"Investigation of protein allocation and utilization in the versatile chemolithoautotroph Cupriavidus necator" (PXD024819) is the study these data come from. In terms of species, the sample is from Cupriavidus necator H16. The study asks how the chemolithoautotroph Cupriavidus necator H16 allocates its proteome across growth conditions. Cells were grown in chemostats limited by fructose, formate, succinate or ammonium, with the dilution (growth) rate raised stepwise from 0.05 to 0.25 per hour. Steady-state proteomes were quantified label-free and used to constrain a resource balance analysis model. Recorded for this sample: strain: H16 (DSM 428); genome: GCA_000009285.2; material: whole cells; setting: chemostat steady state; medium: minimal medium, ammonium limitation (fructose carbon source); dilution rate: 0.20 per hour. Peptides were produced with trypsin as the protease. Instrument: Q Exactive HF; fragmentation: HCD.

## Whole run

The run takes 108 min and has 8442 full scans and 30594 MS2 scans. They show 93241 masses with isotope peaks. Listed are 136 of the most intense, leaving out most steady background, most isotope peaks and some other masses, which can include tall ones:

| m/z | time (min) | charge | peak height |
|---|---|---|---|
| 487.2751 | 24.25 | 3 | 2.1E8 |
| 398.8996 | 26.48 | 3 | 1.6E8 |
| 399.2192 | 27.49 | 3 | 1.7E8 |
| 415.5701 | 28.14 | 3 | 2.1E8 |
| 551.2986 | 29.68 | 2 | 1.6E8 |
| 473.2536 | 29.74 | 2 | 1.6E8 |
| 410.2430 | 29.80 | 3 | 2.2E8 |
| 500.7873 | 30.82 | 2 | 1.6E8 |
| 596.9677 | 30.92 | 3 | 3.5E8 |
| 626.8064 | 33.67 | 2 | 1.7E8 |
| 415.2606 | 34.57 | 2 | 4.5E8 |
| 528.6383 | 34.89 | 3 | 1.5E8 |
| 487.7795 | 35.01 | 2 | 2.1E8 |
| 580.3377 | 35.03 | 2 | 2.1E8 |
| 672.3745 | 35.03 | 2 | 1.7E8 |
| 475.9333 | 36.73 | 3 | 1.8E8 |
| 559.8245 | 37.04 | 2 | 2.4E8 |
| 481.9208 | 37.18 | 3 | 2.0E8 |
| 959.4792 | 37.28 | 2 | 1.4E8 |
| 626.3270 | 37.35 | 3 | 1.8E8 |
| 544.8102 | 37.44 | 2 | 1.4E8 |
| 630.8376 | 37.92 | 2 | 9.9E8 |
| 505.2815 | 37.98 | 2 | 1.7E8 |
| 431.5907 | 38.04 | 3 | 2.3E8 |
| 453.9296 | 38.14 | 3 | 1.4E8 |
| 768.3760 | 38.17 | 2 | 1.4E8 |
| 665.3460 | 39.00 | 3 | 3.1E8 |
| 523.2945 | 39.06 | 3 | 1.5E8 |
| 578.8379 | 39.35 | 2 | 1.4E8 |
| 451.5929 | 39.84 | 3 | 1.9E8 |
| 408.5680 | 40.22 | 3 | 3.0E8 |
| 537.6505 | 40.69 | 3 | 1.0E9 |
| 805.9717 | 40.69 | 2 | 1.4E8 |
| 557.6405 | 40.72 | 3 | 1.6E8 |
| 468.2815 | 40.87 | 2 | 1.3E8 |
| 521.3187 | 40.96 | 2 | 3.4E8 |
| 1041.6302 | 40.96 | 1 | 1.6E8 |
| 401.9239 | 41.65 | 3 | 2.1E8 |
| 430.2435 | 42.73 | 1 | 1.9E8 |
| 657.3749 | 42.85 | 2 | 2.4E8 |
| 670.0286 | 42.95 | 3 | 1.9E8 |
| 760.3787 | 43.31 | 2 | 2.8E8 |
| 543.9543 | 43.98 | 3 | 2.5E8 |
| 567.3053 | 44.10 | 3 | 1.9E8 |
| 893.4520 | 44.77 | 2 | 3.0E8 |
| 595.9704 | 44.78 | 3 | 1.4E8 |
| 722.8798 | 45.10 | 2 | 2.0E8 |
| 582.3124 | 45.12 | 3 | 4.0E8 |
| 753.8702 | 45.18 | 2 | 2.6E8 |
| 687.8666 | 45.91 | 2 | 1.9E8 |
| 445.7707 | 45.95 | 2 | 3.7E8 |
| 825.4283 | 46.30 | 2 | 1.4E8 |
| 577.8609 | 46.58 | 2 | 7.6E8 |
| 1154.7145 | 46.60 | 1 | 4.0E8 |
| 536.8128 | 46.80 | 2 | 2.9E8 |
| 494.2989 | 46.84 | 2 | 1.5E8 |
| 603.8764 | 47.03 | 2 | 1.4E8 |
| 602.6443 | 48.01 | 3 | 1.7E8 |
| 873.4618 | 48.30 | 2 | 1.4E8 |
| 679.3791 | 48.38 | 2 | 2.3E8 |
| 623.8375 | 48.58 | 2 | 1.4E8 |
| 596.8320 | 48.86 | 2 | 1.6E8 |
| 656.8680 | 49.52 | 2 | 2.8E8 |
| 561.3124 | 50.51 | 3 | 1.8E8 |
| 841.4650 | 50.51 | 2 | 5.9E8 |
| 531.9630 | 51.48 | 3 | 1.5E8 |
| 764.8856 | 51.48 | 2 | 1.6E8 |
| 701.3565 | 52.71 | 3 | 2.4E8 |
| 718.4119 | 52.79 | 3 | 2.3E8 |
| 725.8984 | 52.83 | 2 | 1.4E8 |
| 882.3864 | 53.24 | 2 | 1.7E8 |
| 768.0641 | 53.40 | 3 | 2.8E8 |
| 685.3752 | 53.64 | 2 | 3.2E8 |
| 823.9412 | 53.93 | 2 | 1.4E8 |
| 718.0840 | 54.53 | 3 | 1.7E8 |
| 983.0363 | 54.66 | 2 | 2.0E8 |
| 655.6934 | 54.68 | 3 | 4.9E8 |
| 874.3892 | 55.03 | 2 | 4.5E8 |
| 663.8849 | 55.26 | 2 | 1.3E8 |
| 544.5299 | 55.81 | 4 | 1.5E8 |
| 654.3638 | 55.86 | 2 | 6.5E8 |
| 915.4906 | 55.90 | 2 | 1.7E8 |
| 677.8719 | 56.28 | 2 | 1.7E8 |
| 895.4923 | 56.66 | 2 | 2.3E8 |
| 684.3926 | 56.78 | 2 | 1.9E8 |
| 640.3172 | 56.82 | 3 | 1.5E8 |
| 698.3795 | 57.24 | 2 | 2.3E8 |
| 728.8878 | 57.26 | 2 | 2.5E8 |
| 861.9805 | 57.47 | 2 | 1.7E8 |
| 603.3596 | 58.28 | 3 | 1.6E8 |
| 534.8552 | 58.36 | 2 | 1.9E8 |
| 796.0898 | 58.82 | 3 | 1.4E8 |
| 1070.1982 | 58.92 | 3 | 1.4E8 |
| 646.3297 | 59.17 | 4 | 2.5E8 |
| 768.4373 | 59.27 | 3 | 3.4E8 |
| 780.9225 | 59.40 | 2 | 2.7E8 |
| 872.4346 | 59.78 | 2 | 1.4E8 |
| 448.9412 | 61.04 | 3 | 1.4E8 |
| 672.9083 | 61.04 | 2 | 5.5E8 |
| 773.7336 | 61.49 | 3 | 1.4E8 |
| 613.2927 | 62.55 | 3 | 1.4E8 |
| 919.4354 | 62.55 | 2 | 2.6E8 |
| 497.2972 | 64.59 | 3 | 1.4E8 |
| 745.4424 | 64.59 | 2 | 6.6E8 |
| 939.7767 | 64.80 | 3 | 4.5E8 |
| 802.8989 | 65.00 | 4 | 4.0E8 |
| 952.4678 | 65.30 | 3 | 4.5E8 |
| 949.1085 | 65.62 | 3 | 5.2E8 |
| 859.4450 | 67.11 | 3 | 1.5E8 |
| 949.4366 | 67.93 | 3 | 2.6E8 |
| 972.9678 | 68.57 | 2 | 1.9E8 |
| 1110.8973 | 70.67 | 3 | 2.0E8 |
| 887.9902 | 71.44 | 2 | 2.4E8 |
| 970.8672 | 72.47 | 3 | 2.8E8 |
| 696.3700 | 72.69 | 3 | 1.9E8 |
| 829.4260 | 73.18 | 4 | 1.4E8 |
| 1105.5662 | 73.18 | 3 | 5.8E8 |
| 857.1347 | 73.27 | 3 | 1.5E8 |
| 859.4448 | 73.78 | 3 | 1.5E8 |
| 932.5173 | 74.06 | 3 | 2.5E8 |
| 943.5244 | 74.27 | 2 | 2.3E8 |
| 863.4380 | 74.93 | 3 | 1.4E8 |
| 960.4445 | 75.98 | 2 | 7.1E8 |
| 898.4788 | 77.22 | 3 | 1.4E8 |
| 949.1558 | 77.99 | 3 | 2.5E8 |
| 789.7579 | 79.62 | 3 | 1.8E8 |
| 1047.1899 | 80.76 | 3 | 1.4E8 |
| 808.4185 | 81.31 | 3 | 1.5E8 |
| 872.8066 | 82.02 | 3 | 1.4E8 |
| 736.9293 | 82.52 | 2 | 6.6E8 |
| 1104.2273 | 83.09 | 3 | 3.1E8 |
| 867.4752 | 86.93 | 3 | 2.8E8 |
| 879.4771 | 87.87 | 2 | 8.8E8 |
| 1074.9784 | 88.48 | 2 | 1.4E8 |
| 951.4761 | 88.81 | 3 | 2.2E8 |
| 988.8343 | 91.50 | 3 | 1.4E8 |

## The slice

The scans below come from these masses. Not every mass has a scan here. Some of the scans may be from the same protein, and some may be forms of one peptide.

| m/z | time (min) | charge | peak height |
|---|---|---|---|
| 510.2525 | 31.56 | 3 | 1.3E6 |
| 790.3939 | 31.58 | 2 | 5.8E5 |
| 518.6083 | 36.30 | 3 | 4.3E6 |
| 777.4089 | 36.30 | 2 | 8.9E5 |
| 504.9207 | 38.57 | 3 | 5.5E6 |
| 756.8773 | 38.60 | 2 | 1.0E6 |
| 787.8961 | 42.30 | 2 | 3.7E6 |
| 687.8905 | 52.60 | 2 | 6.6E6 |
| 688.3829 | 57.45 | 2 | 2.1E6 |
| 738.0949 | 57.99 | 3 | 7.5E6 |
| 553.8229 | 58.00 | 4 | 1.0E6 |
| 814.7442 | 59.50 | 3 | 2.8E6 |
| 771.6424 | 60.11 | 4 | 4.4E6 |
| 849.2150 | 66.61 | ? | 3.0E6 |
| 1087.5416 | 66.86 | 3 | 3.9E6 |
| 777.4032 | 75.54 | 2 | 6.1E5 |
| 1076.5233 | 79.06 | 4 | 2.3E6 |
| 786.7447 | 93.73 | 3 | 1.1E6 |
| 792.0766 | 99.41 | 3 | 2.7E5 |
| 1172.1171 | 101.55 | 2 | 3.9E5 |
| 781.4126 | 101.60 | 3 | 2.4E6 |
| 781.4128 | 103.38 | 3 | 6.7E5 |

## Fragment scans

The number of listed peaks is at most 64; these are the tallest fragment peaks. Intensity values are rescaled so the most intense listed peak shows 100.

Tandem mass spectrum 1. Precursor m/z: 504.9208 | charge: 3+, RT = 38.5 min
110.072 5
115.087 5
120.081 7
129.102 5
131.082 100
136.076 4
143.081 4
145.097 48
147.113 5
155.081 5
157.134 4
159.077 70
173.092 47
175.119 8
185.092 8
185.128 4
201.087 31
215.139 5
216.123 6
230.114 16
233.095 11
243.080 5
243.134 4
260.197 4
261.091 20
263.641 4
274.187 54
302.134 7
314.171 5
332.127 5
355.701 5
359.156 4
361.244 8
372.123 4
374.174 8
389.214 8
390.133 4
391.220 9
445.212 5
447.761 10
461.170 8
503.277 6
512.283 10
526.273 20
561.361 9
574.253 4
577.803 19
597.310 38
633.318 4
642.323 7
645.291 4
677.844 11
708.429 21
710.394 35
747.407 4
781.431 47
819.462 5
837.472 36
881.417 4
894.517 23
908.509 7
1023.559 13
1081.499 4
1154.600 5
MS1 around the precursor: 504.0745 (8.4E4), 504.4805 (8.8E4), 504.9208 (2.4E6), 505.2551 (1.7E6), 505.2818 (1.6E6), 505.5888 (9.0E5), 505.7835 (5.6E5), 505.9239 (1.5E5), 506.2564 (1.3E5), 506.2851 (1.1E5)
Peaks accounted for: 175.119 is y(1) +R; 274.187 is y(2) +V; 389.214 is y(3) +D; 526.273 is y(4) +H; 263.641 is y(4)++; 597.310 is y(5) +A; 710.394 is y(6) +L; 355.701 is y(6)++; 781.431 is y(7) +A; 391.220 is y(7)++; 894.517 is y(8) +L; 447.761 is y(8)++; 1023.559 is y(9) +E; 512.283 is y(9)++; 1154.600 is y(10) +M; 577.803 is y(10)++; 642.323 is y(11)++ +E; 677.844 is y(12)++ +A; 159.077 is b(2) +SA; 230.114 is b(3) +A; 359.156 is b(4) +E; 503.277 is y(9)-H2O++; 633.318 is y(11)-H2O++; 131.082 is a(2); 115.087 is int. AA-CO; 143.081 is int. AA; 157.134 is int. LA-CO; 185.128 is int. LA; 201.087 is int. AE; 215.139 is int. EL-CO; 233.095 is int. EM-CO; 243.080 is int. EM-H2O; 243.134 is int. EL; 261.091 is int. EM; 314.171 is int. ELA; 332.127 is int. AEM; 372.123 is int. EME-H2O; 374.174 is int. MEL; 390.133 is int. EME; 445.212 is int. MELA; 461.170 is int. AEME; 110.072 is Imm-H
Interpretation: SAAEMELALAHDVR (prob. 0.99)
Probable co-eluting peptide: TAEFTVTLK (2+, m/z 505.28): 147.113 is y(1); 173.092 is b(2); 260.197 is y(2); 302.134 is b(3); 361.244 is y(3); 561.361 is y(5); 708.429 is y(6); 837.472 is y(7); 908.509 is y(8)

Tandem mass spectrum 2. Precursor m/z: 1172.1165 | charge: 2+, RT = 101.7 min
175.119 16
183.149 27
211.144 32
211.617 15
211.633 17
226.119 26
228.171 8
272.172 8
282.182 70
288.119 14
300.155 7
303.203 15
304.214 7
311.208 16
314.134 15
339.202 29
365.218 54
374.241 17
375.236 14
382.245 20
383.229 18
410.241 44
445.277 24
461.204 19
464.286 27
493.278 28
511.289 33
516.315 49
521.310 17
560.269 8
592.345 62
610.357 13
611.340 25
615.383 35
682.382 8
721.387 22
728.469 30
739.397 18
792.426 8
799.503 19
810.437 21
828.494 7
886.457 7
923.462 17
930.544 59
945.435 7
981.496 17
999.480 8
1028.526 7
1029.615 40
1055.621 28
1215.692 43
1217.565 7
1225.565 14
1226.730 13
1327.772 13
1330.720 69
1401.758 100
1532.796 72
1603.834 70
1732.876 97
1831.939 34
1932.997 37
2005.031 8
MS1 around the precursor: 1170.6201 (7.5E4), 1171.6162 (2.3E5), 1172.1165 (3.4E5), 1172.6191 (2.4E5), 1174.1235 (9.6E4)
Peaks accounted for: 303.203 is y(3) +GVK; 374.241 is y(4) +A; 445.277 is y(5) +A; 516.315 is y(6) +A; 615.383 is y(7) +V; 728.469 is y(8) +L; 799.503 is y(9) +A; 930.544 is y(10) +M; 1029.615 is y(11) +V; 1215.692 is y(12) +W; 1330.720 is y(13) +D; 1401.758 is y(14) +A; 1532.796 is y(15) +M; 1603.834 is y(16) +A; 1732.876 is y(17) +E; 1831.939 is y(18) +V; 1932.997 is y(19) +T; 226.119 is b(3) +GAP; 339.202 is b(4) +L; 410.241 is b(5) +A; 511.289 is b(6) +T; 610.357 is b(7) +V; 739.397 is b(8) +E; 810.437 is b(9) +A; 228.171 is y(2)-H2O; 493.278 is b(6)-H2O; 592.345 is b(7)-H2O; 721.387 is b(8)-H2O; 792.426 is b(9)-H2O; 923.462 is b(10)-H2O; 311.208 is a(4); 382.245 is a(5); 183.149 is int. PL-CO; 211.144 is int. PL; 282.182 is int. APL; 300.155 is int. VEA; 383.229 is int. PLAT; 611.340 is int. PLATVE
Interpretation: GAPLATVEAMADWVMALVAAAGVK via the M+1 peak (prob. 0.99)

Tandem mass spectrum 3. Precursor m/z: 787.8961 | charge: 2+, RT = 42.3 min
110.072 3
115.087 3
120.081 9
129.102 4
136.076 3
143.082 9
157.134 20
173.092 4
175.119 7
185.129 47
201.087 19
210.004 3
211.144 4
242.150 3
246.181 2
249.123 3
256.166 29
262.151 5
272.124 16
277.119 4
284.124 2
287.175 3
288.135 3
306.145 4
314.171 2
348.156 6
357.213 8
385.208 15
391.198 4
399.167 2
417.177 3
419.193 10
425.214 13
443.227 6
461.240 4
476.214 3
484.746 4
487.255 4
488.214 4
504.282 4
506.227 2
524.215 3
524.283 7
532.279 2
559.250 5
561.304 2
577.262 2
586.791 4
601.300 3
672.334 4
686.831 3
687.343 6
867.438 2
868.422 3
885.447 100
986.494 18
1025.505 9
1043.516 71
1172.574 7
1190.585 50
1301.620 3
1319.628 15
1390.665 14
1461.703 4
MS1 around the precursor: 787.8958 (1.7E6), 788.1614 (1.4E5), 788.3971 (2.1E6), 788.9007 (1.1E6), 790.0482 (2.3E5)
Peaks accounted for: 175.119 is y(1) +R; 262.151 is y(2) +S; 425.214 is y(3) +Y; 524.283 is y(4) +V; 687.343 is y(5) +Y; 885.447 is y(7) +PT; 443.227 is y(7)++; 986.494 is y(8) +T; 1043.516 is y(9) +G; 1190.585 is y(10) +F; 1319.628 is y(11) +E; 1390.665 is y(12) +A; 1461.703 is y(13) +A; 185.129 is b(2) +IA; 256.166 is b(3) +A; 385.208 is b(4) +E; 532.279 is b(5) +F; 867.438 is y(7)-H2O; 868.422 is y(7)-NH3; 484.746 is y(8)-H2O++; 1025.505 is y(9)-H2O; 1172.574 is y(10)-H2O; 586.791 is y(10)-H2O++; 1301.620 is y(11)-H2O; 686.831 is y(12)-H2O++; 672.334 is b(7)-H2O; 157.134 is a(2); 357.213 is a(4); 504.282 is a(5); 115.087 is int. AA-CO; 143.082 is int. AA; 173.092 is int. AE-CO; 201.087 is int. AE; 249.123 is int. EF-CO; 272.124 is int. AAE; 277.119 is int. EF; 288.135 is int. FGT-H2O; 306.145 is int. FGT; 348.156 is int. AEF; 419.193 is int. AAEF; 461.240 is int. PTYV; 120.081 is Imm-F; 136.076 is Imm-Y
Interpretation: IAAEFGTPTYVYSR (prob. 0.99)

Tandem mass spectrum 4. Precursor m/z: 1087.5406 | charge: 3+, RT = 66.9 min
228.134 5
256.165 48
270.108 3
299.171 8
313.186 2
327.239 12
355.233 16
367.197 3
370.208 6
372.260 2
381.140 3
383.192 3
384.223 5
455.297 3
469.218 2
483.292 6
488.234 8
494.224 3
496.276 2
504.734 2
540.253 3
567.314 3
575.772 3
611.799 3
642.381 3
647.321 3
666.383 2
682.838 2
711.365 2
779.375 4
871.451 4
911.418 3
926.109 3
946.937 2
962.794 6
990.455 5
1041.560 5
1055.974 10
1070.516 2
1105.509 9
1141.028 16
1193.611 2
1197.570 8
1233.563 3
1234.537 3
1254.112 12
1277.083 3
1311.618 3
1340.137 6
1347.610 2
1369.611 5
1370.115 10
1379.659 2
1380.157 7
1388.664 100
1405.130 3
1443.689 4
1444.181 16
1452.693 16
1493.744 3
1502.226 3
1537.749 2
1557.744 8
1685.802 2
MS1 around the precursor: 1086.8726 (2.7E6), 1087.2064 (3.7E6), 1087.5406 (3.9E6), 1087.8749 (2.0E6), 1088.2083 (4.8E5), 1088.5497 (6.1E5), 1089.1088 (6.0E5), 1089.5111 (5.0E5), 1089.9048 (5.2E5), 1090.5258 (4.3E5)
Peaks accounted for: 911.418 is y(16)++; 946.937 is y(17)++ +A; 990.455 is y(18)++ +S; 1055.974 is y(19)++ +M; 1105.509 is y(20)++ +V; 1141.028 is y(21)++ +A; 1197.570 is y(22)++ +L; 1254.112 is y(23)++ +L; 1311.618 is y(24)++ +D; 1340.137 is y(25)++ +G; 1388.664 is y(26)++ +P; 1452.693 is y(27)++ +Q; 1502.226 is y(28)++ +V; 1537.749 is y(29)++ +A; 256.165 is b(3) +ALA; 355.233 is b(4) +V; 483.292 is b(5) +Q; 1379.659 is y(26)-H2O++; 1380.157 is y(26)-NH3++; 1443.689 is y(27)-H2O++; 1444.181 is y(27)-NH3++; 327.239 is a(4); 455.297 is a(5); 228.134 is int. VQ; 270.108 is int. PGD; 299.171 is int. AVQ; 383.192 is int. PGDL; 496.276 is int. PGDLL; 567.314 is int. PGDLLA
Interpretation: ALAVQPGDLLAVMSAGAYGFTMSSNYNTRPR via the M+2 peak (prob. 0.90)

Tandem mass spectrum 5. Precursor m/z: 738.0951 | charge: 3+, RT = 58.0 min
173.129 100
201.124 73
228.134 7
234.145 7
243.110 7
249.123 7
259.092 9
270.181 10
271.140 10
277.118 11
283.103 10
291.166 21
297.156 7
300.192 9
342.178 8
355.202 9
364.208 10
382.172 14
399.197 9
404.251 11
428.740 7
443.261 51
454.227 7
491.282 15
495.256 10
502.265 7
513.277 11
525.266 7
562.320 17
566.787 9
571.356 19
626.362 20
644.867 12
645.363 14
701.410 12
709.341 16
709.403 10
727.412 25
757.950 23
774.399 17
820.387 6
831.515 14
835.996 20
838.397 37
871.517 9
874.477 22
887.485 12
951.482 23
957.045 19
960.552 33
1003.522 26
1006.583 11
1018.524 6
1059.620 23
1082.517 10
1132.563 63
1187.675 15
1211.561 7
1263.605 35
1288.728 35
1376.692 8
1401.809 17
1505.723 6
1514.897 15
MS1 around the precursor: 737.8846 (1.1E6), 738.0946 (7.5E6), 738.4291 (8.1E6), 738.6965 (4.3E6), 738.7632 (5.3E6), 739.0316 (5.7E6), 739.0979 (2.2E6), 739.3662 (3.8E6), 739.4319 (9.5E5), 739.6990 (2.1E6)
Peaks accounted for: 443.261 is y(5); 571.356 is y(6) +K; 831.515 is y(8) +FL; 960.552 is y(9) +E; 1059.620 is y(10) +V; 1187.675 is y(11) +Q; 1288.728 is y(12) +T; 644.867 is y(12)++; 1401.809 is y(13) +L; 701.410 is y(13)++; 1514.897 is y(14) +L; 757.950 is y(14)++; 835.996 is y(16)++ +GV; 871.517 is y(17)++ +A; 957.045 is y(19)++ +GN; 1006.583 is y(20)++ +V; 201.124 is b(2) +SL; 300.192 is b(3) +V; 454.227 is b(5)-NH3; 525.266 is b(6)-NH3; 173.129 is a(2); 228.134 is int. QV; 243.110 is int. GNA; 249.123 is int. EF-CO; 270.181 is int. LVG; 271.140 is int. VGN; 277.118 is int. EF; 297.156 is int. PGAA; 342.178 is int. VGNA; 645.363 is y(12)++ 13C
Interpretation: SLVGNAGVLLTQVEFLKPGAAK (prob. 0.99)
Probable co-eluting peptide: RLDQITFEEMLEM[+15.9949]ASLGSK (3+, m/z 738.70): 234.145 is y(2); 291.166 is y(3); 404.251 is y(4); 491.282 is y(5); 513.277 is b(4); 562.320 is y(6); 626.362 is b(5); 727.412 is b(6); 838.397 is y(8); 874.477 is b(7); 951.482 is y(9); 1003.522 is b(8); 1082.517 is y(10); 1132.563 is b(9); 1211.561 is y(11); 1263.605 is b(10); 1376.692 is b(11); 1505.723 is b(12)

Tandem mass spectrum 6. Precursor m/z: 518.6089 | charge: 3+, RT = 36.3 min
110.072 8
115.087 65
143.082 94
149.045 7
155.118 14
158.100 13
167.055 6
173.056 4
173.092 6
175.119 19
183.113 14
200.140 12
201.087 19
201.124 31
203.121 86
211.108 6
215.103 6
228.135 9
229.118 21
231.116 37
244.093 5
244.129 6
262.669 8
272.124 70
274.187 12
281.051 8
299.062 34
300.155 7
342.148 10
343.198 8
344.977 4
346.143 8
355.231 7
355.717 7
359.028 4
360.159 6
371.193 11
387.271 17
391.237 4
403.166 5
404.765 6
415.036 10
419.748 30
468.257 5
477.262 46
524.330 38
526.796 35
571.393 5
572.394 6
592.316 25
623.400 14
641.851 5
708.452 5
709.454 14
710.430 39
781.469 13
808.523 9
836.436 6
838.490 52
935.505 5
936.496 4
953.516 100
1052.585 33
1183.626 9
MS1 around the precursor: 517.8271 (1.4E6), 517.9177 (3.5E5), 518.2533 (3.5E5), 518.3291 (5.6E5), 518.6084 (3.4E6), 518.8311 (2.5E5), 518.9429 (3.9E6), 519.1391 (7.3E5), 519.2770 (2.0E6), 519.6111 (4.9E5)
Peaks accounted for: 175.119 is y(1) +R; 274.187 is y(2) +V; 387.271 is y(3) +L; 524.330 is y(4) +H; 262.669 is y(4)++; 623.400 is y(5) +V; 710.430 is y(6) +S; 355.717 is y(6)++; 781.469 is y(7) +A; 391.237 is y(7)++; 838.490 is y(8) +G; 419.748 is y(8)++; 953.516 is y(9) +D; 477.262 is y(9)++; 1052.585 is y(10) +V; 526.796 is y(10)++; 1183.626 is y(11) +M; 592.316 is y(11)++; 641.851 is y(12)++ +V; 143.082 is b(2) +AA; 272.124 is b(3) +E; 371.193 is b(4) +V; 935.505 is y(9)-H2O; 936.496 is y(9)-NH3; 468.257 is y(9)-H2O++; 115.087 is a(2); 244.129 is a(3); 343.198 is a(4); 173.056 is int. DG; 173.092 is int. AE-CO; 201.087 is int. AE; 201.124 is int. EV-CO; 203.121 is int. VM-CO; 211.108 is int. EV-H2O; 215.103 is int. VD; 229.118 is int. EV; 231.116 is int. VM; 244.093 is int. DGA; 300.155 is int. AEV; 342.148 is int. EVM-H2O; 346.143 is int. MVD; 360.159 is int. EVM; 403.166 is int. MVDG; 110.072 is Imm-H
Interpretation: AAEVMVDGASVHLVR (prob. 0.99)

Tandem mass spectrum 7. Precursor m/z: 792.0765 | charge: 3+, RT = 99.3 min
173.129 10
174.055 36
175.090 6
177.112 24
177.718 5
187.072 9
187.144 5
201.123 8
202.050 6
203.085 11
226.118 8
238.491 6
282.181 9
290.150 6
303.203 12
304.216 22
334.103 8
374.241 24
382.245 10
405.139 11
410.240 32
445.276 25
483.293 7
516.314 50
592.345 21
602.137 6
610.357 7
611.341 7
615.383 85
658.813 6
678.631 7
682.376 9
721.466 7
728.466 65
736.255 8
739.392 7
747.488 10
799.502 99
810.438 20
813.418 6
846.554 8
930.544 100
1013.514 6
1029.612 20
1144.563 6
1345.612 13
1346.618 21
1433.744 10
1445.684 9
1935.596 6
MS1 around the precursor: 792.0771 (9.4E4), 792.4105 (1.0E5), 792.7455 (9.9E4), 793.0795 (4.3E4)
Peaks accounted for: 303.203 is y(3) +GVK; 374.241 is y(4) +A; 445.276 is y(5) +A; 516.314 is y(6) +A; 615.383 is y(7) +V; 728.466 is y(8) +L; 799.502 is y(9) +A; 930.544 is y(10) +M; 1029.612 is y(11) +V; 226.118 is b(3) +GAP; 410.240 is b(5) +LA; 610.357 is b(7) +TV; 739.392 is b(8) +E; 810.438 is b(9) +A; 1345.612 is b(13); 592.345 is b(7)-H2O; 382.245 is a(5); 173.129 is int. TV-CO; 175.090 is int. MA-CO; 187.072 is int. AD; 201.123 is int. TV; 203.085 is int. MA; 282.181 is int. APL; 611.341 is int. PLATVE; 1346.618 is b(13) 13C
Interpretation: GAPLATVEAM[+15.9949]ADW[+15.9949]VMALVAAAGVK (prob. 0.98)

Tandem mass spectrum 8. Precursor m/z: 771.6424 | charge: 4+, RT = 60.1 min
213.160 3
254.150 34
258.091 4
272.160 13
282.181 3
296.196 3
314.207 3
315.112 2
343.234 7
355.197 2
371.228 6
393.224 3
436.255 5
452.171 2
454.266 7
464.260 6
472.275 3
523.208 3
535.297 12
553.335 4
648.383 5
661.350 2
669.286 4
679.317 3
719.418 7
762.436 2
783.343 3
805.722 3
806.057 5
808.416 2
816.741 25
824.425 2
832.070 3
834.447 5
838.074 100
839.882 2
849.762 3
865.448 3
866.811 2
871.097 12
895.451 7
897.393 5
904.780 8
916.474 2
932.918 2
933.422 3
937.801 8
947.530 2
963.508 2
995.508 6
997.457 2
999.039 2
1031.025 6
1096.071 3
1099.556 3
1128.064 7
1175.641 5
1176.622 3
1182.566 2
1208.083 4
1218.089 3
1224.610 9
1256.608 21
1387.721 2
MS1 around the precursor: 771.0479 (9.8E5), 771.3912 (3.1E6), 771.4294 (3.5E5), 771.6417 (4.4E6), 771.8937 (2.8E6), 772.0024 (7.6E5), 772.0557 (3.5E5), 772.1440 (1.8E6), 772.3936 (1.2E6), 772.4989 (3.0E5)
Peaks accounted for: 393.224 is y(3) +FAR; 464.260 is y(4) +A; 535.297 is y(5) +A; 648.383 is y(6) +L; 719.418 is y(7) +A; 834.447 is y(8) +D; 947.530 is y(9) +L; 1175.641 is y(11) +EV; 1387.721 is y(13) +PD; 865.448 is y(16)++ +GER; 995.508 is y(18)++ +LM[+15.9949]; 1031.025 is y(19)++ +A; 1099.556 is y(20)++ +H; 1128.064 is y(21)++ +G; 1208.083 is y(22)++ +C[+57.0215]; 805.722 is y(22)+++; 1256.608 is y(23)++ +P; 838.074 is y(23)+++; 871.097 is y(24)+++ +V; 904.780 is y(25)+++ +T; 937.801 is y(26)+++ +V; 272.160 is b(3) +ASL; 371.228 is b(4) +V; 472.275 is b(5) +T; 1182.566 is b(22)++; 1218.089 is b(23)++ +A; 963.508 is y(18)-CH4SO++; 1096.071 is y(21)-CH4SO++; 1224.610 is y(23)-CH4SO++; 254.150 is b(3)-H2O; 454.266 is b(5)-H2O; 553.335 is b(6)-H2O; 343.234 is a(4); 213.160 is int. LV; 258.091 is int. PC[+57.0215]; 296.196 is int. LVT-H2O; 314.207 is int. LVT; 315.112 is int. PC[+57.0215]G; 452.171 is int. PC[+57.0215]GH; 523.208 is int. PC[+57.0215]GHA; 806.057 is y(22)+++ 13C
Interpretation: ASLVTVPC[+57.0215]GHALM[+15.9949]GERPDEVLDALAAFAR via the M+1 peak (prob. 0.99)

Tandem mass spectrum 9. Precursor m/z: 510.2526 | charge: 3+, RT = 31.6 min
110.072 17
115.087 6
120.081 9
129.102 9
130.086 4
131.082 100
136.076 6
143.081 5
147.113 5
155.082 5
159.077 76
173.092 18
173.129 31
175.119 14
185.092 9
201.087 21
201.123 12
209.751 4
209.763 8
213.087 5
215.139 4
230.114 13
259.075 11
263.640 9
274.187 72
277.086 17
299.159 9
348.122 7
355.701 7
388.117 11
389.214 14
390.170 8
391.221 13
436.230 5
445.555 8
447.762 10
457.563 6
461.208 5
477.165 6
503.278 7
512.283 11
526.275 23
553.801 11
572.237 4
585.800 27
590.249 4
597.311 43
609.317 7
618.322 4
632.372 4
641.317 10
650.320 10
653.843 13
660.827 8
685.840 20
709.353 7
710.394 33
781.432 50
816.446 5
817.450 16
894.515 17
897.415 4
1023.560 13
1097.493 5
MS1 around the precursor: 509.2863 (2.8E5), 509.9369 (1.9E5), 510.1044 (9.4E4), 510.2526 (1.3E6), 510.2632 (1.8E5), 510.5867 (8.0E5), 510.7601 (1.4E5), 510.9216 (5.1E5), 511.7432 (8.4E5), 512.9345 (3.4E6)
Relative to scan 1, the neutral mass is about 16.00 Da heavier. Shared peaks include that scan's y(6), y(6)++, y(7), y(7)++, y(8), y(8)++, y(9) and y(9)++. Shifted by that mass, divided by the ion's charge: scan 1's y(10)++ to 585.800, y(11)++ to 650.320, y(12)++ to 685.840.
Peaks accounted for: 175.119 is y(1) +R; 274.187 is y(2) +V; 389.214 is y(3) +D; 526.275 is y(4) +H; 263.640 is y(4)++; 597.311 is y(5) +A; 299.159 is y(5)++; 710.394 is y(6) +L; 355.701 is y(6)++; 781.432 is y(7) +A; 391.221 is y(7)++; 894.515 is y(8) +L; 447.762 is y(8)++; 1023.560 is y(9) +E; 512.283 is y(9)++; 585.800 is y(10)++ +M[+15.9949]; 650.320 is y(11)++ +E; 685.840 is y(12)++ +A; 457.563 is y(12)+++; 159.077 is b(2) +SA; 230.114 is b(3) +A; 503.278 is y(9)-H2O++; 553.801 is y(10)-CH4SO++; 618.322 is y(11)-CH4SO++; 641.317 is y(11)-H2O++; 653.843 is y(12)-CH4SO++; 131.082 is a(2); 115.087 is int. AA-CO; 143.081 is int. AA; 173.092 is int. AE-CO; 201.087 is int. AE; 259.075 is int. EM[+15.9949]-H2O; 277.086 is int. EM[+15.9949]; 348.122 is int. AEM[+15.9949]; 390.170 is int. M[+15.9949]EL; 461.208 is int. M[+15.9949]ELA; 477.165 is int. AEM[+15.9949]E; 110.072 is Imm-H
Interpretation: SAAEM[+15.9949]ELALAHDVR (prob. 0.99)

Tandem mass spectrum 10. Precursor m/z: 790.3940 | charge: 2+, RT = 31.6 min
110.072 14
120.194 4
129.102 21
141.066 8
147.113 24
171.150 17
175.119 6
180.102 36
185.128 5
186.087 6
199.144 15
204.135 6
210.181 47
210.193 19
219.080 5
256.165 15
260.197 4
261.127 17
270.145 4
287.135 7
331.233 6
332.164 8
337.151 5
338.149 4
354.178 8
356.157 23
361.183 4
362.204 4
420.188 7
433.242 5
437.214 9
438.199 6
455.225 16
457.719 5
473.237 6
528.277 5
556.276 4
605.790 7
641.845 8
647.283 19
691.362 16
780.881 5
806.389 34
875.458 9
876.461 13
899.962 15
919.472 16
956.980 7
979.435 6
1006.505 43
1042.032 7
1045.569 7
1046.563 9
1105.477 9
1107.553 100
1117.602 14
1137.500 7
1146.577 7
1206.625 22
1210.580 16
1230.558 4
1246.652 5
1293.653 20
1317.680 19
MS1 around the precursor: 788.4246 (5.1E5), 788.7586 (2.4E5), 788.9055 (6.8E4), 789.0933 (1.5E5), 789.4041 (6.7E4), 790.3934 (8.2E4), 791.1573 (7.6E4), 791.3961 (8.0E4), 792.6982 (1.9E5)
Peaks accounted for: 147.113 is y(1) +K; 260.197 is y(2) +L; 331.233 is y(3) +A; 691.362 is y(7); 806.389 is y(8) +D; 919.472 is y(9) +I; 1006.505 is y(10) +S; 1107.553 is y(11) +T; 1206.625 is y(12) +V; 1293.653 is y(13) +S; 186.087 is b(3) +GGA; 287.135 is b(4) +T; 473.237 is b(6) +SV; 129.102 is y(1)-H2O; 356.157 is b(5)-H2O; 455.225 is b(6)-H2O; 556.276 is b(7)-H2O; 185.128 is int. AL
Interpretation: GGATSVTSIDSSGEALK (prob. 0.99)
Probable co-eluting peptide: LM[+15.9949]AEAGLSAGQVAGTGK (2+, m/z 788.90): 204.135 is y(2); 261.127 is b(2); 332.164 is b(3); 362.204 is y(4); 433.242 is y(5); 875.458 is y(10); 1045.569 is y(12)

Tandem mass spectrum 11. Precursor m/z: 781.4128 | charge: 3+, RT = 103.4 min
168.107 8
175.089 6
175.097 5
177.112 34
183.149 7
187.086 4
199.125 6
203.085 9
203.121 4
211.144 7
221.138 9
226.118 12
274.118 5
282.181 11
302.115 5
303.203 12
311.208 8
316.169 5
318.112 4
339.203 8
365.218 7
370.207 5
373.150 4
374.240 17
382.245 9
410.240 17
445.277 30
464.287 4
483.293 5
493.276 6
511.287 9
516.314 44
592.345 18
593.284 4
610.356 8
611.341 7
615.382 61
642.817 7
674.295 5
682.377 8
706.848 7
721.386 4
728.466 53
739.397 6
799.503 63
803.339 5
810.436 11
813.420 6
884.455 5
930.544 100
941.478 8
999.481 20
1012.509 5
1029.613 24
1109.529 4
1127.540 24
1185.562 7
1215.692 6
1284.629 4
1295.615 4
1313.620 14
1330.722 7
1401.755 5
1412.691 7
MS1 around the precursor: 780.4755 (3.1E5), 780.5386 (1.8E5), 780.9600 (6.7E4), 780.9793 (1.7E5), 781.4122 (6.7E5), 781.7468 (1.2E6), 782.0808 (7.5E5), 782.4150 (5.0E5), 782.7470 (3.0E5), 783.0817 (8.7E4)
Relative to scan 7, the neutral mass is about 31.99 Da lighter. Shared peaks include that scan's y(4), y(5), y(6), y(7), y(8), y(9), y(10) and y(11). Shifted by that mass: scan 7's b(13) to 1313.620.
Peaks accounted for: 303.203 is y(3) +GVK; 374.240 is y(4) +A; 445.277 is y(5) +A; 516.314 is y(6) +A; 615.382 is y(7) +V; 728.466 is y(8) +L; 799.503 is y(9) +A; 930.544 is y(10) +M; 1029.613 is y(11) +V; 1215.692 is y(12) +W; 1330.722 is y(13) +D; 1401.755 is y(14) +A; 226.118 is b(3) +GAP; 339.203 is b(4) +L; 410.240 is b(5) +A; 511.287 is b(6) +T; 610.356 is b(7) +V; 739.397 is b(8) +E; 810.436 is b(9) +A; 941.478 is b(10) +M; 1012.509 is b(11) +A; 1127.540 is b(12) +D; 1313.620 is b(13) +W; 1412.691 is b(14) +V; 493.276 is b(6)-H2O; 592.345 is b(7)-H2O; 721.386 is b(8)-H2O; 1109.529 is b(12)-H2O; 1295.615 is b(13)-H2O; 311.208 is a(4); 382.245 is a(5); 483.293 is a(6); 175.089 is int. AM-CO; 183.149 is int. PL-CO; 203.085 is int. AM; 211.144 is int. PL; 274.118 is int. DW-CO; 282.181 is int. APL; 302.115 is int. DW; 316.169 is int. MAL; 318.112 is int. MAD; 373.150 is int. ADW; 611.341 is int. PLATVE
Interpretation: GAPLATVEAMADWVMALVAAAGVK (prob. 0.99)

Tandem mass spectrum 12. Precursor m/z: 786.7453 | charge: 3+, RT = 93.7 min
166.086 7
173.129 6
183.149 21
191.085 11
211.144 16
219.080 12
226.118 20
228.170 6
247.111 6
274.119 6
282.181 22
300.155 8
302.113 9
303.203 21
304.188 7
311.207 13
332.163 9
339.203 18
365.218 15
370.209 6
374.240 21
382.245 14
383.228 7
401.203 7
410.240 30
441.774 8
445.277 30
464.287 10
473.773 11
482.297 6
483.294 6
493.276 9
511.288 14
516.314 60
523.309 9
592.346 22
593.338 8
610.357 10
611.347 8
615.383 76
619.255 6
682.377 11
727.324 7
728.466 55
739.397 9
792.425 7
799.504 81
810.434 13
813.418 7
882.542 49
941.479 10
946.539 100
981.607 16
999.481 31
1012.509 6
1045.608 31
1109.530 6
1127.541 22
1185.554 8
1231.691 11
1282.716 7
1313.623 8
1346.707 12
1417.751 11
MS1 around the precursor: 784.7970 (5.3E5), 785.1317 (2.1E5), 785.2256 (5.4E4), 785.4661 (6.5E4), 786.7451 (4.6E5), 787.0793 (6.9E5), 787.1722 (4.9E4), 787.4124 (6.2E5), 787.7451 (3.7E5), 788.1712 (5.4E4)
Relative to scan 7, this peptide measures about 15.99 Da lighter. Recurring here: that scan's b(9), y(3), y(4), y(5), y(6), y(7), y(8) and y(9).
Peaks accounted for: 303.203 is y(3) +GVK; 374.240 is y(4) +A; 445.277 is y(5) +A; 516.314 is y(6) +A; 615.383 is y(7) +V; 728.466 is y(8) +L; 799.504 is y(9) +A; 946.539 is y(10) +M[+15.9949]; 473.773 is y(10)++; 1045.608 is y(11) +V; 523.309 is y(11)++; 1231.691 is y(12) +W; 1346.707 is y(13) +D; 1417.751 is y(14) +A; 226.118 is b(3) +GAP; 339.203 is b(4) +L; 410.240 is b(5) +A; 511.288 is b(6) +T; 610.357 is b(7) +V; 739.397 is b(8) +E; 810.434 is b(9) +A; 941.479 is b(10) +M; 1012.509 is b(11) +A; 1127.541 is b(12) +D; 1313.623 is b(13) +W; 228.170 is y(2)-H2O; 882.542 is y(10)-CH4SO; 441.774 is y(10)-CH4SO++; 981.607 is y(11)-CH4SO; 1282.716 is y(13)-CH4SO; 493.276 is b(6)-H2O; 592.346 is b(7)-H2O; 792.425 is b(9)-H2O; 1109.530 is b(12)-H2O; 311.207 is a(4); 382.245 is a(5); 483.294 is a(6); 183.149 is int. PL-CO; 191.085 is int. M[+15.9949]A-CO; 211.144 is int. PL; 219.080 is int. M[+15.9949]A; 247.111 is int. VM[+15.9949]; 274.119 is int. DW-CO; 282.181 is int. APL; 300.155 is int. VEA; 302.113 is int. DW; 332.163 is int. M[+15.9949]AL; 383.228 is int. PLAT; 401.203 is int. ATVE; 482.297 is int. PLATV
Interpretation: GAPLATVEAMADWVM[+15.9949]ALVAAAGVK (prob. 0.99)

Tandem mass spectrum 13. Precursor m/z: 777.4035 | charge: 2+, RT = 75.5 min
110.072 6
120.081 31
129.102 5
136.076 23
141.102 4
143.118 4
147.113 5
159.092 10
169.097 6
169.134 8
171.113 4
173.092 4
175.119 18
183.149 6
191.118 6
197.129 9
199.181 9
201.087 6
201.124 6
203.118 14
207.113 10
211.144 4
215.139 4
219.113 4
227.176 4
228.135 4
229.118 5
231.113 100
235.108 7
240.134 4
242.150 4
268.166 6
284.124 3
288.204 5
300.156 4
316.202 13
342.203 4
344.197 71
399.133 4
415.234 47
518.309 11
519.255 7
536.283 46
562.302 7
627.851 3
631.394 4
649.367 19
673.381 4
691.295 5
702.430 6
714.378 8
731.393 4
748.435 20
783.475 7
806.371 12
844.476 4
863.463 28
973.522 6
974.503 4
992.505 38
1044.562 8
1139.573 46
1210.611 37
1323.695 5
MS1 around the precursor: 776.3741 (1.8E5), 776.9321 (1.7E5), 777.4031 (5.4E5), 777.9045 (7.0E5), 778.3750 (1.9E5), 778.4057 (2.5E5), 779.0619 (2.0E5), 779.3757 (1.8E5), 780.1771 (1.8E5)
Peaks accounted for: 175.119 is y(1) +R; 536.283 is y(4) +PTY; 649.367 is y(5) +L; 748.435 is y(6) +V; 863.463 is y(7) +D; 992.505 is y(8) +E; 1139.573 is y(9) +F; 1210.611 is y(10) +A; 1323.695 is y(11) +I; 231.113 is b(2) +[+26.0157]-FG; 344.197 is b(3) +I; 415.234 is b(4) +A; 562.302 is b(5) +F; 806.371 is b(7) +ED; 519.255 is y(4)-NH3; 974.503 is y(8)-H2O; 203.118 is a(2); 316.202 is a(3); 143.118 is int. GI-CO; 171.113 is int. GI; 183.149 is int. LP-CO; 191.118 is int. AF-CO; 211.144 is int. LP; 219.113 is int. AF; 242.150 is int. GIA; 120.081 is Imm-F; 136.076 is Imm-Y
Interpretation: [+26.0157]-FGIAFEDVLPTYR (prob. 0.90)

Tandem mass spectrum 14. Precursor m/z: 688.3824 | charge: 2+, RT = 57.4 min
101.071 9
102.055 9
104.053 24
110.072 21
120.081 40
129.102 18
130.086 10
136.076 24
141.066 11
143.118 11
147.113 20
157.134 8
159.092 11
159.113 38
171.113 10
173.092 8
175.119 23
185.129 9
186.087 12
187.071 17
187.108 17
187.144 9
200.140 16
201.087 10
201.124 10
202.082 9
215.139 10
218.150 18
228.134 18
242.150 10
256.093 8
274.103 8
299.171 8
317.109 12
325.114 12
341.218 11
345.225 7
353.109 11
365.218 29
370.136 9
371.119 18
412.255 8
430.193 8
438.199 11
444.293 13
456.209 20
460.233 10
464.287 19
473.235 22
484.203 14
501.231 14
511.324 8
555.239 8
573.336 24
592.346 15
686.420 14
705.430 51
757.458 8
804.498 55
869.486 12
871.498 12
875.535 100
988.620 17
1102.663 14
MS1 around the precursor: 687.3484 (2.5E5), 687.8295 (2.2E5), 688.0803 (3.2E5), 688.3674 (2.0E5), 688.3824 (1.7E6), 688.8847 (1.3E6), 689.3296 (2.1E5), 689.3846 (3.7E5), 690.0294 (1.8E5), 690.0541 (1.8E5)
Peaks accounted for: 147.113 is y(1) +K; 218.150 is y(2) +A; 365.218 is y(3) +F; 464.287 is y(4) +V; 592.346 is y(5) +Q; 705.430 is y(6) +L; 804.498 is y(7) +V; 875.535 is y(8) +A; 988.620 is y(9) +L; 1102.663 is y(10) +N; 187.071 is b(2) +AN[+0.9840]; 274.103 is b(3) +S; 501.231 is b(5) +NL; 129.102 is y(1)-H2O; 130.086 is y(1)-NH3; 200.140 is y(2)-H2O; 201.124 is y(2)-NH3; 256.093 is b(3)-H2O; 370.136 is b(4)-H2O; 371.119 is b(4)-NH3; 484.203 is b(5)-NH3; 555.239 is b(6)-NH3; 473.235 is a(5); 143.118 is int. AV-CO; 157.134 is int. LA-CO; 171.113 is int. AV; 185.129 is int. LA; 202.082 is int. SN; 228.134 is int. NL; 242.150 is int. LQ; 299.171 is int. NLA; 317.109 is int. N[+0.9840]SN; 341.218 is int. VLQ; 412.255 is int. AVLQ; 430.193 is int. N[+0.9840]SNL; 101.071 is Imm-Q; 120.081 is Imm-F
Interpretation: AN[+0.9840]SNLAVLQVFAK (prob. 0.98)

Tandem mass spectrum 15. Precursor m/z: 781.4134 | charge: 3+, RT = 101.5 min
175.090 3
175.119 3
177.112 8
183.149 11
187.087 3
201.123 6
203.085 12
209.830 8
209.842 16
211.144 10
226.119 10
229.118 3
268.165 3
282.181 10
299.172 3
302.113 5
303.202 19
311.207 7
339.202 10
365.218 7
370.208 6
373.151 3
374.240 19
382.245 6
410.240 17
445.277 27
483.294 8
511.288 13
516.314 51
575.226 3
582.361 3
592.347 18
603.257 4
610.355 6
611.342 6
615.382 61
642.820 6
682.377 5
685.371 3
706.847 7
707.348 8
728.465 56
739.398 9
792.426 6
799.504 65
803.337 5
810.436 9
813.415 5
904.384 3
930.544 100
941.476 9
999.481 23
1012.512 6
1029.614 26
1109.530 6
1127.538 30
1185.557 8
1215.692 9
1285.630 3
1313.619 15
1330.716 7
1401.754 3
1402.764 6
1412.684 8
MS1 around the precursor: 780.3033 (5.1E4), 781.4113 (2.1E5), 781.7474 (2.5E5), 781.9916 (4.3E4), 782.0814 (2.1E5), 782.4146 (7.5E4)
The same precursor as scan 11, but 2 min earlier. Shared peaks include scan 11's y(7), y(8), y(9), y(10), y(11), y(12), y(13) and y(14).
Peaks accounted for: 303.202 is y(3) +GVK; 374.240 is y(4) +A; 445.277 is y(5) +A; 516.314 is y(6) +A; 615.382 is y(7) +V; 728.465 is y(8) +L; 799.504 is y(9) +A; 930.544 is y(10) +M; 1029.614 is y(11) +V; 1215.692 is y(12) +W; 1330.716 is y(13) +D; 1401.754 is y(14) +A; 226.119 is b(3) +GAP; 339.202 is b(4) +L; 410.240 is b(5) +A; 511.288 is b(6) +T; 610.355 is b(7) +V; 739.398 is b(8) +E; 810.436 is b(9) +A; 941.476 is b(10) +M; 1012.512 is b(11) +A; 1127.538 is b(12) +D; 1313.619 is b(13) +W; 1412.684 is b(14) +V; 592.347 is b(7)-H2O; 792.426 is b(9)-H2O; 1109.530 is b(12)-H2O; 311.207 is a(4); 382.245 is a(5); 483.294 is a(6); 582.361 is a(7); 1285.630 is a(13); 175.090 is int. AM-CO; 183.149 is int. PL-CO; 201.123 is int. TV; 203.085 is int. AM; 211.144 is int. PL; 229.118 is int. VE; 282.181 is int. APL; 299.172 is int. AAGV; 302.113 is int. DW; 373.151 is int. ADW; 611.342 is int. PLATVE
Interpretation: GAPLATVEAMADWVMALVAAAGVK (prob. 0.99)

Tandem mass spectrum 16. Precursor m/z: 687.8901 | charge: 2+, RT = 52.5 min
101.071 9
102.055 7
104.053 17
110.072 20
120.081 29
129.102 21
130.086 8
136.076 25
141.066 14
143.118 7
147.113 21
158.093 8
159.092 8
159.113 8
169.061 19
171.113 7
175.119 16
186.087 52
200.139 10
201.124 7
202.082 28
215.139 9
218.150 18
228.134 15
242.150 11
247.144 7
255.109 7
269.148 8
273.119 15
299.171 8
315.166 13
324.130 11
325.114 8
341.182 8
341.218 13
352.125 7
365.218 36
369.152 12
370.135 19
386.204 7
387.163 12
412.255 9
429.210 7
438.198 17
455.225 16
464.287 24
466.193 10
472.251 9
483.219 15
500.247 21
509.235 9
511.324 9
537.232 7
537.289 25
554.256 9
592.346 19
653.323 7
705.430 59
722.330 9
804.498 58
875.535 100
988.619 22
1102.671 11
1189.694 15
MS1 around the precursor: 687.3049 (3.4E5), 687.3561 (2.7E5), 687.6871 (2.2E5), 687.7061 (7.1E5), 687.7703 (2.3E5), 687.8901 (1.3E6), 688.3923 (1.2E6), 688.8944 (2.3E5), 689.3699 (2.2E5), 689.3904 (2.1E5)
Relative to scan 14, the neutral mass is about 0.98 Da lighter. Recurring here: scan 14's y(3), y(4), y(5), y(6), y(7), y(8), y(9) and y(10). Shifted by that mass: that scan's b(2) to 186.087, b(3) to 273.119, b(5) to 500.247.
Peaks accounted for: 147.113 is y(1) +K; 218.150 is y(2) +A; 365.218 is y(3) +F; 464.287 is y(4) +V; 592.346 is y(5) +Q; 705.430 is y(6) +L; 804.498 is y(7) +V; 875.535 is y(8) +A; 988.619 is y(9) +L; 1102.671 is y(10) +N; 1189.694 is y(11) +S; 186.087 is b(2) +AN; 273.119 is b(3) +S; 387.163 is b(4) +N; 500.247 is b(5) +L; 129.102 is y(1)-H2O; 130.086 is y(1)-NH3; 200.139 is y(2)-H2O; 201.124 is y(2)-NH3; 169.061 is b(2)-NH3; 255.109 is b(3)-H2O; 369.152 is b(4)-H2O; 370.135 is b(4)-NH3; 483.219 is b(5)-NH3; 554.256 is b(6)-NH3; 653.323 is b(7)-NH3; 158.093 is a(2); 472.251 is a(5); 143.118 is int. AV-CO; 171.113 is int. AV; 202.082 is int. NS; 228.134 is int. NL; 242.150 is int. LQ; 247.144 is int. VF; 299.171 is int. NLA; 315.166 is int. SNL; 341.218 is int. VLQ; 386.204 is int. SNLA; 412.255 is int. AVLQ; 429.210 is int. NSNL; 101.071 is Imm-Q; 120.081 is Imm-F
Interpretation: ANSNLAVLQVFAK (prob. 0.99)

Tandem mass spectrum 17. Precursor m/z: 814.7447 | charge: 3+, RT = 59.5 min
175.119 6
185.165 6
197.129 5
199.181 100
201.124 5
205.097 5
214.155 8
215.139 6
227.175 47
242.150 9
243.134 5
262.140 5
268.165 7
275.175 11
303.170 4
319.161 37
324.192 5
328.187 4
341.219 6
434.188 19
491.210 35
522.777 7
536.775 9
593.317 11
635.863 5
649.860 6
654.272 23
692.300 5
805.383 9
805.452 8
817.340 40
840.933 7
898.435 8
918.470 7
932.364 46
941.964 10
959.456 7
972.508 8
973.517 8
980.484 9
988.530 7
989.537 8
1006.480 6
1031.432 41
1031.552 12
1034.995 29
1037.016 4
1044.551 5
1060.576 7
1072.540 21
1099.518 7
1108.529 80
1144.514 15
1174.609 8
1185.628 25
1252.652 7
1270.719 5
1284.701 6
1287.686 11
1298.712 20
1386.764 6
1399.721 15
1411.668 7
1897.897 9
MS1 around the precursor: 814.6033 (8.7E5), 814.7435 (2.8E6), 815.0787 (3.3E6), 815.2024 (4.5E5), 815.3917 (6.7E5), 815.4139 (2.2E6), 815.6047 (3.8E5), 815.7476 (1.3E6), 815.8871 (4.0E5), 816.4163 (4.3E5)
Peaks accounted for: 262.140 is y(2) +DK; 319.161 is y(3) +G; 434.188 is y(4) +N[+0.9840]; 491.210 is y(5) +G; 654.272 is y(6) +Y; 817.340 is y(7) +Y; 932.364 is y(8) +D; 1031.432 is y(9) +V; 1144.514 is y(10) +I; 1411.668 is y(13) +PGL; 840.933 is y(15)++ +RL; 941.964 is y(17)++ +SD; 1006.480 is y(18)++ +E; 1034.995 is y(19)++ +G; 1108.529 is y(20)++ +F; 227.175 is b(2) +LI; 918.470 is b(8); 1031.552 is b(9) +L; 1185.628 is b(11) +PG; 593.317 is b(11)++; 1298.712 is b(12) +L; 649.860 is b(12)++; 1099.518 is y(20)-H2O++; 199.181 is a(2); 1270.719 is a(12); 205.097 is int. FG; 268.165 is int. LPG; 328.187 is int. IVD
Interpretation: LIFGESDRLPGLIVDYYGN[+0.9840]GDK (prob. 0.99)

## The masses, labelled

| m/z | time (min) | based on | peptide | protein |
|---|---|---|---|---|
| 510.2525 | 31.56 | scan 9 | SAAEM[+15.9949]ELALAHDVR | lysA2 |
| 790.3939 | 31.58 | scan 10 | GGATSVTSIDSSGEALK | asmT |
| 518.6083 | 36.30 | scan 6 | AAEVMVDGASVHLVR | lysA2 |
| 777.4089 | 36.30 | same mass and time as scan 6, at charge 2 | AAEVMVDGASVHLVR | lysA2 |
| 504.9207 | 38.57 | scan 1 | SAAEMELALAHDVR | lysA2 |
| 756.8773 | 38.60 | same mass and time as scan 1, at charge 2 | SAAEMELALAHDVR | lysA2 |
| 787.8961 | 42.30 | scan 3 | IAAEFGTPTYVYSR | lysA2 |
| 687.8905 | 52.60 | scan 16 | ANSNLAVLQVFAK | lysA2 |
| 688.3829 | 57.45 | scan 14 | AN[+0.9840]SNLAVLQVFAK | lysA2 |
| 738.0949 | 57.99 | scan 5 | SLVGNAGVLLTQVEFLKPGAAK | lysA2 |
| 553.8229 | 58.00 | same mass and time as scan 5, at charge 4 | SLVGNAGVLLTQVEFLKPGAAK | lysA2 |
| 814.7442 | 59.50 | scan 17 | LIFGESDRLPGLIVDYYGN[+0.9840]GDK | asmT |
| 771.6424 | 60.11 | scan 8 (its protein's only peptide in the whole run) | ASLVTVPC[+57.0215]GHALM[+15.9949]GERPDEVLDALAAFAR via the M+1 peak | Alpha/beta hydrolase (Q0KC19) (rests on one peptide) |
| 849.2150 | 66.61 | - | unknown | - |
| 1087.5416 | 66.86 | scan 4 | ALAVQPGDLLAVMSAGAYGFTMSSNYNTRPR via the M+2 peak | lysA2 |
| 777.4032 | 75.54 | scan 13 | [+26.0157]-FGIAFEDVLPTYR | lysA2 |
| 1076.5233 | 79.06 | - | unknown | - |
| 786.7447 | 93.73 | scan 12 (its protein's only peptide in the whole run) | GAPLATVEAMADWVM[+15.9949]ALVAAAGVK | Alpha/beta hydrolase (Q0KC19) (rests on one peptide) |
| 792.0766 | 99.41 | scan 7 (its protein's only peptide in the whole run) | GAPLATVEAM[+15.9949]ADW[+15.9949]VMALVAAAGVK | Alpha/beta hydrolase (Q0KC19) (rests on one peptide) |
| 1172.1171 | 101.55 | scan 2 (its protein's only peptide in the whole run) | GAPLATVEAMADWVMALVAAAGVK via the M+1 peak | Alpha/beta hydrolase (Q0KC19) (rests on one peptide) |
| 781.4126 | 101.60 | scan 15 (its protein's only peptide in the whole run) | GAPLATVEAMADWVMALVAAAGVK | Alpha/beta hydrolase (Q0KC19) (rests on one peptide) |
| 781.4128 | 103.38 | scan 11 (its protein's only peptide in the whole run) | GAPLATVEAMADWVMALVAAAGVK | Alpha/beta hydrolase (Q0KC19) (rests on one peptide) |

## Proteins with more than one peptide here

- Scans 1, 3, 4, 5, 6, 9, 13, 14 and 16: 7 peptides of Diaminopimelate decarboxylase (lysA2, Q0K660). These scans cover residues 22-35, 62-74, 108-121, 172-184, 281-302 and 357-402 of its 419 residues.
- Scans 2, 7, 8, 11, 12 and 15: 2 peptides of Alpha/beta hydrolase (H16_A1312, Q0KC19). These scans cover residues 66-89 and 240-268 of its 274 residues.
- Scans 10 and 17: 2 peptides of Class I SAM-dependent rRNA methyltransferase (asmT, Q0KEW6). These scans cover residues 101-122 and 242-258 of its 398 residues.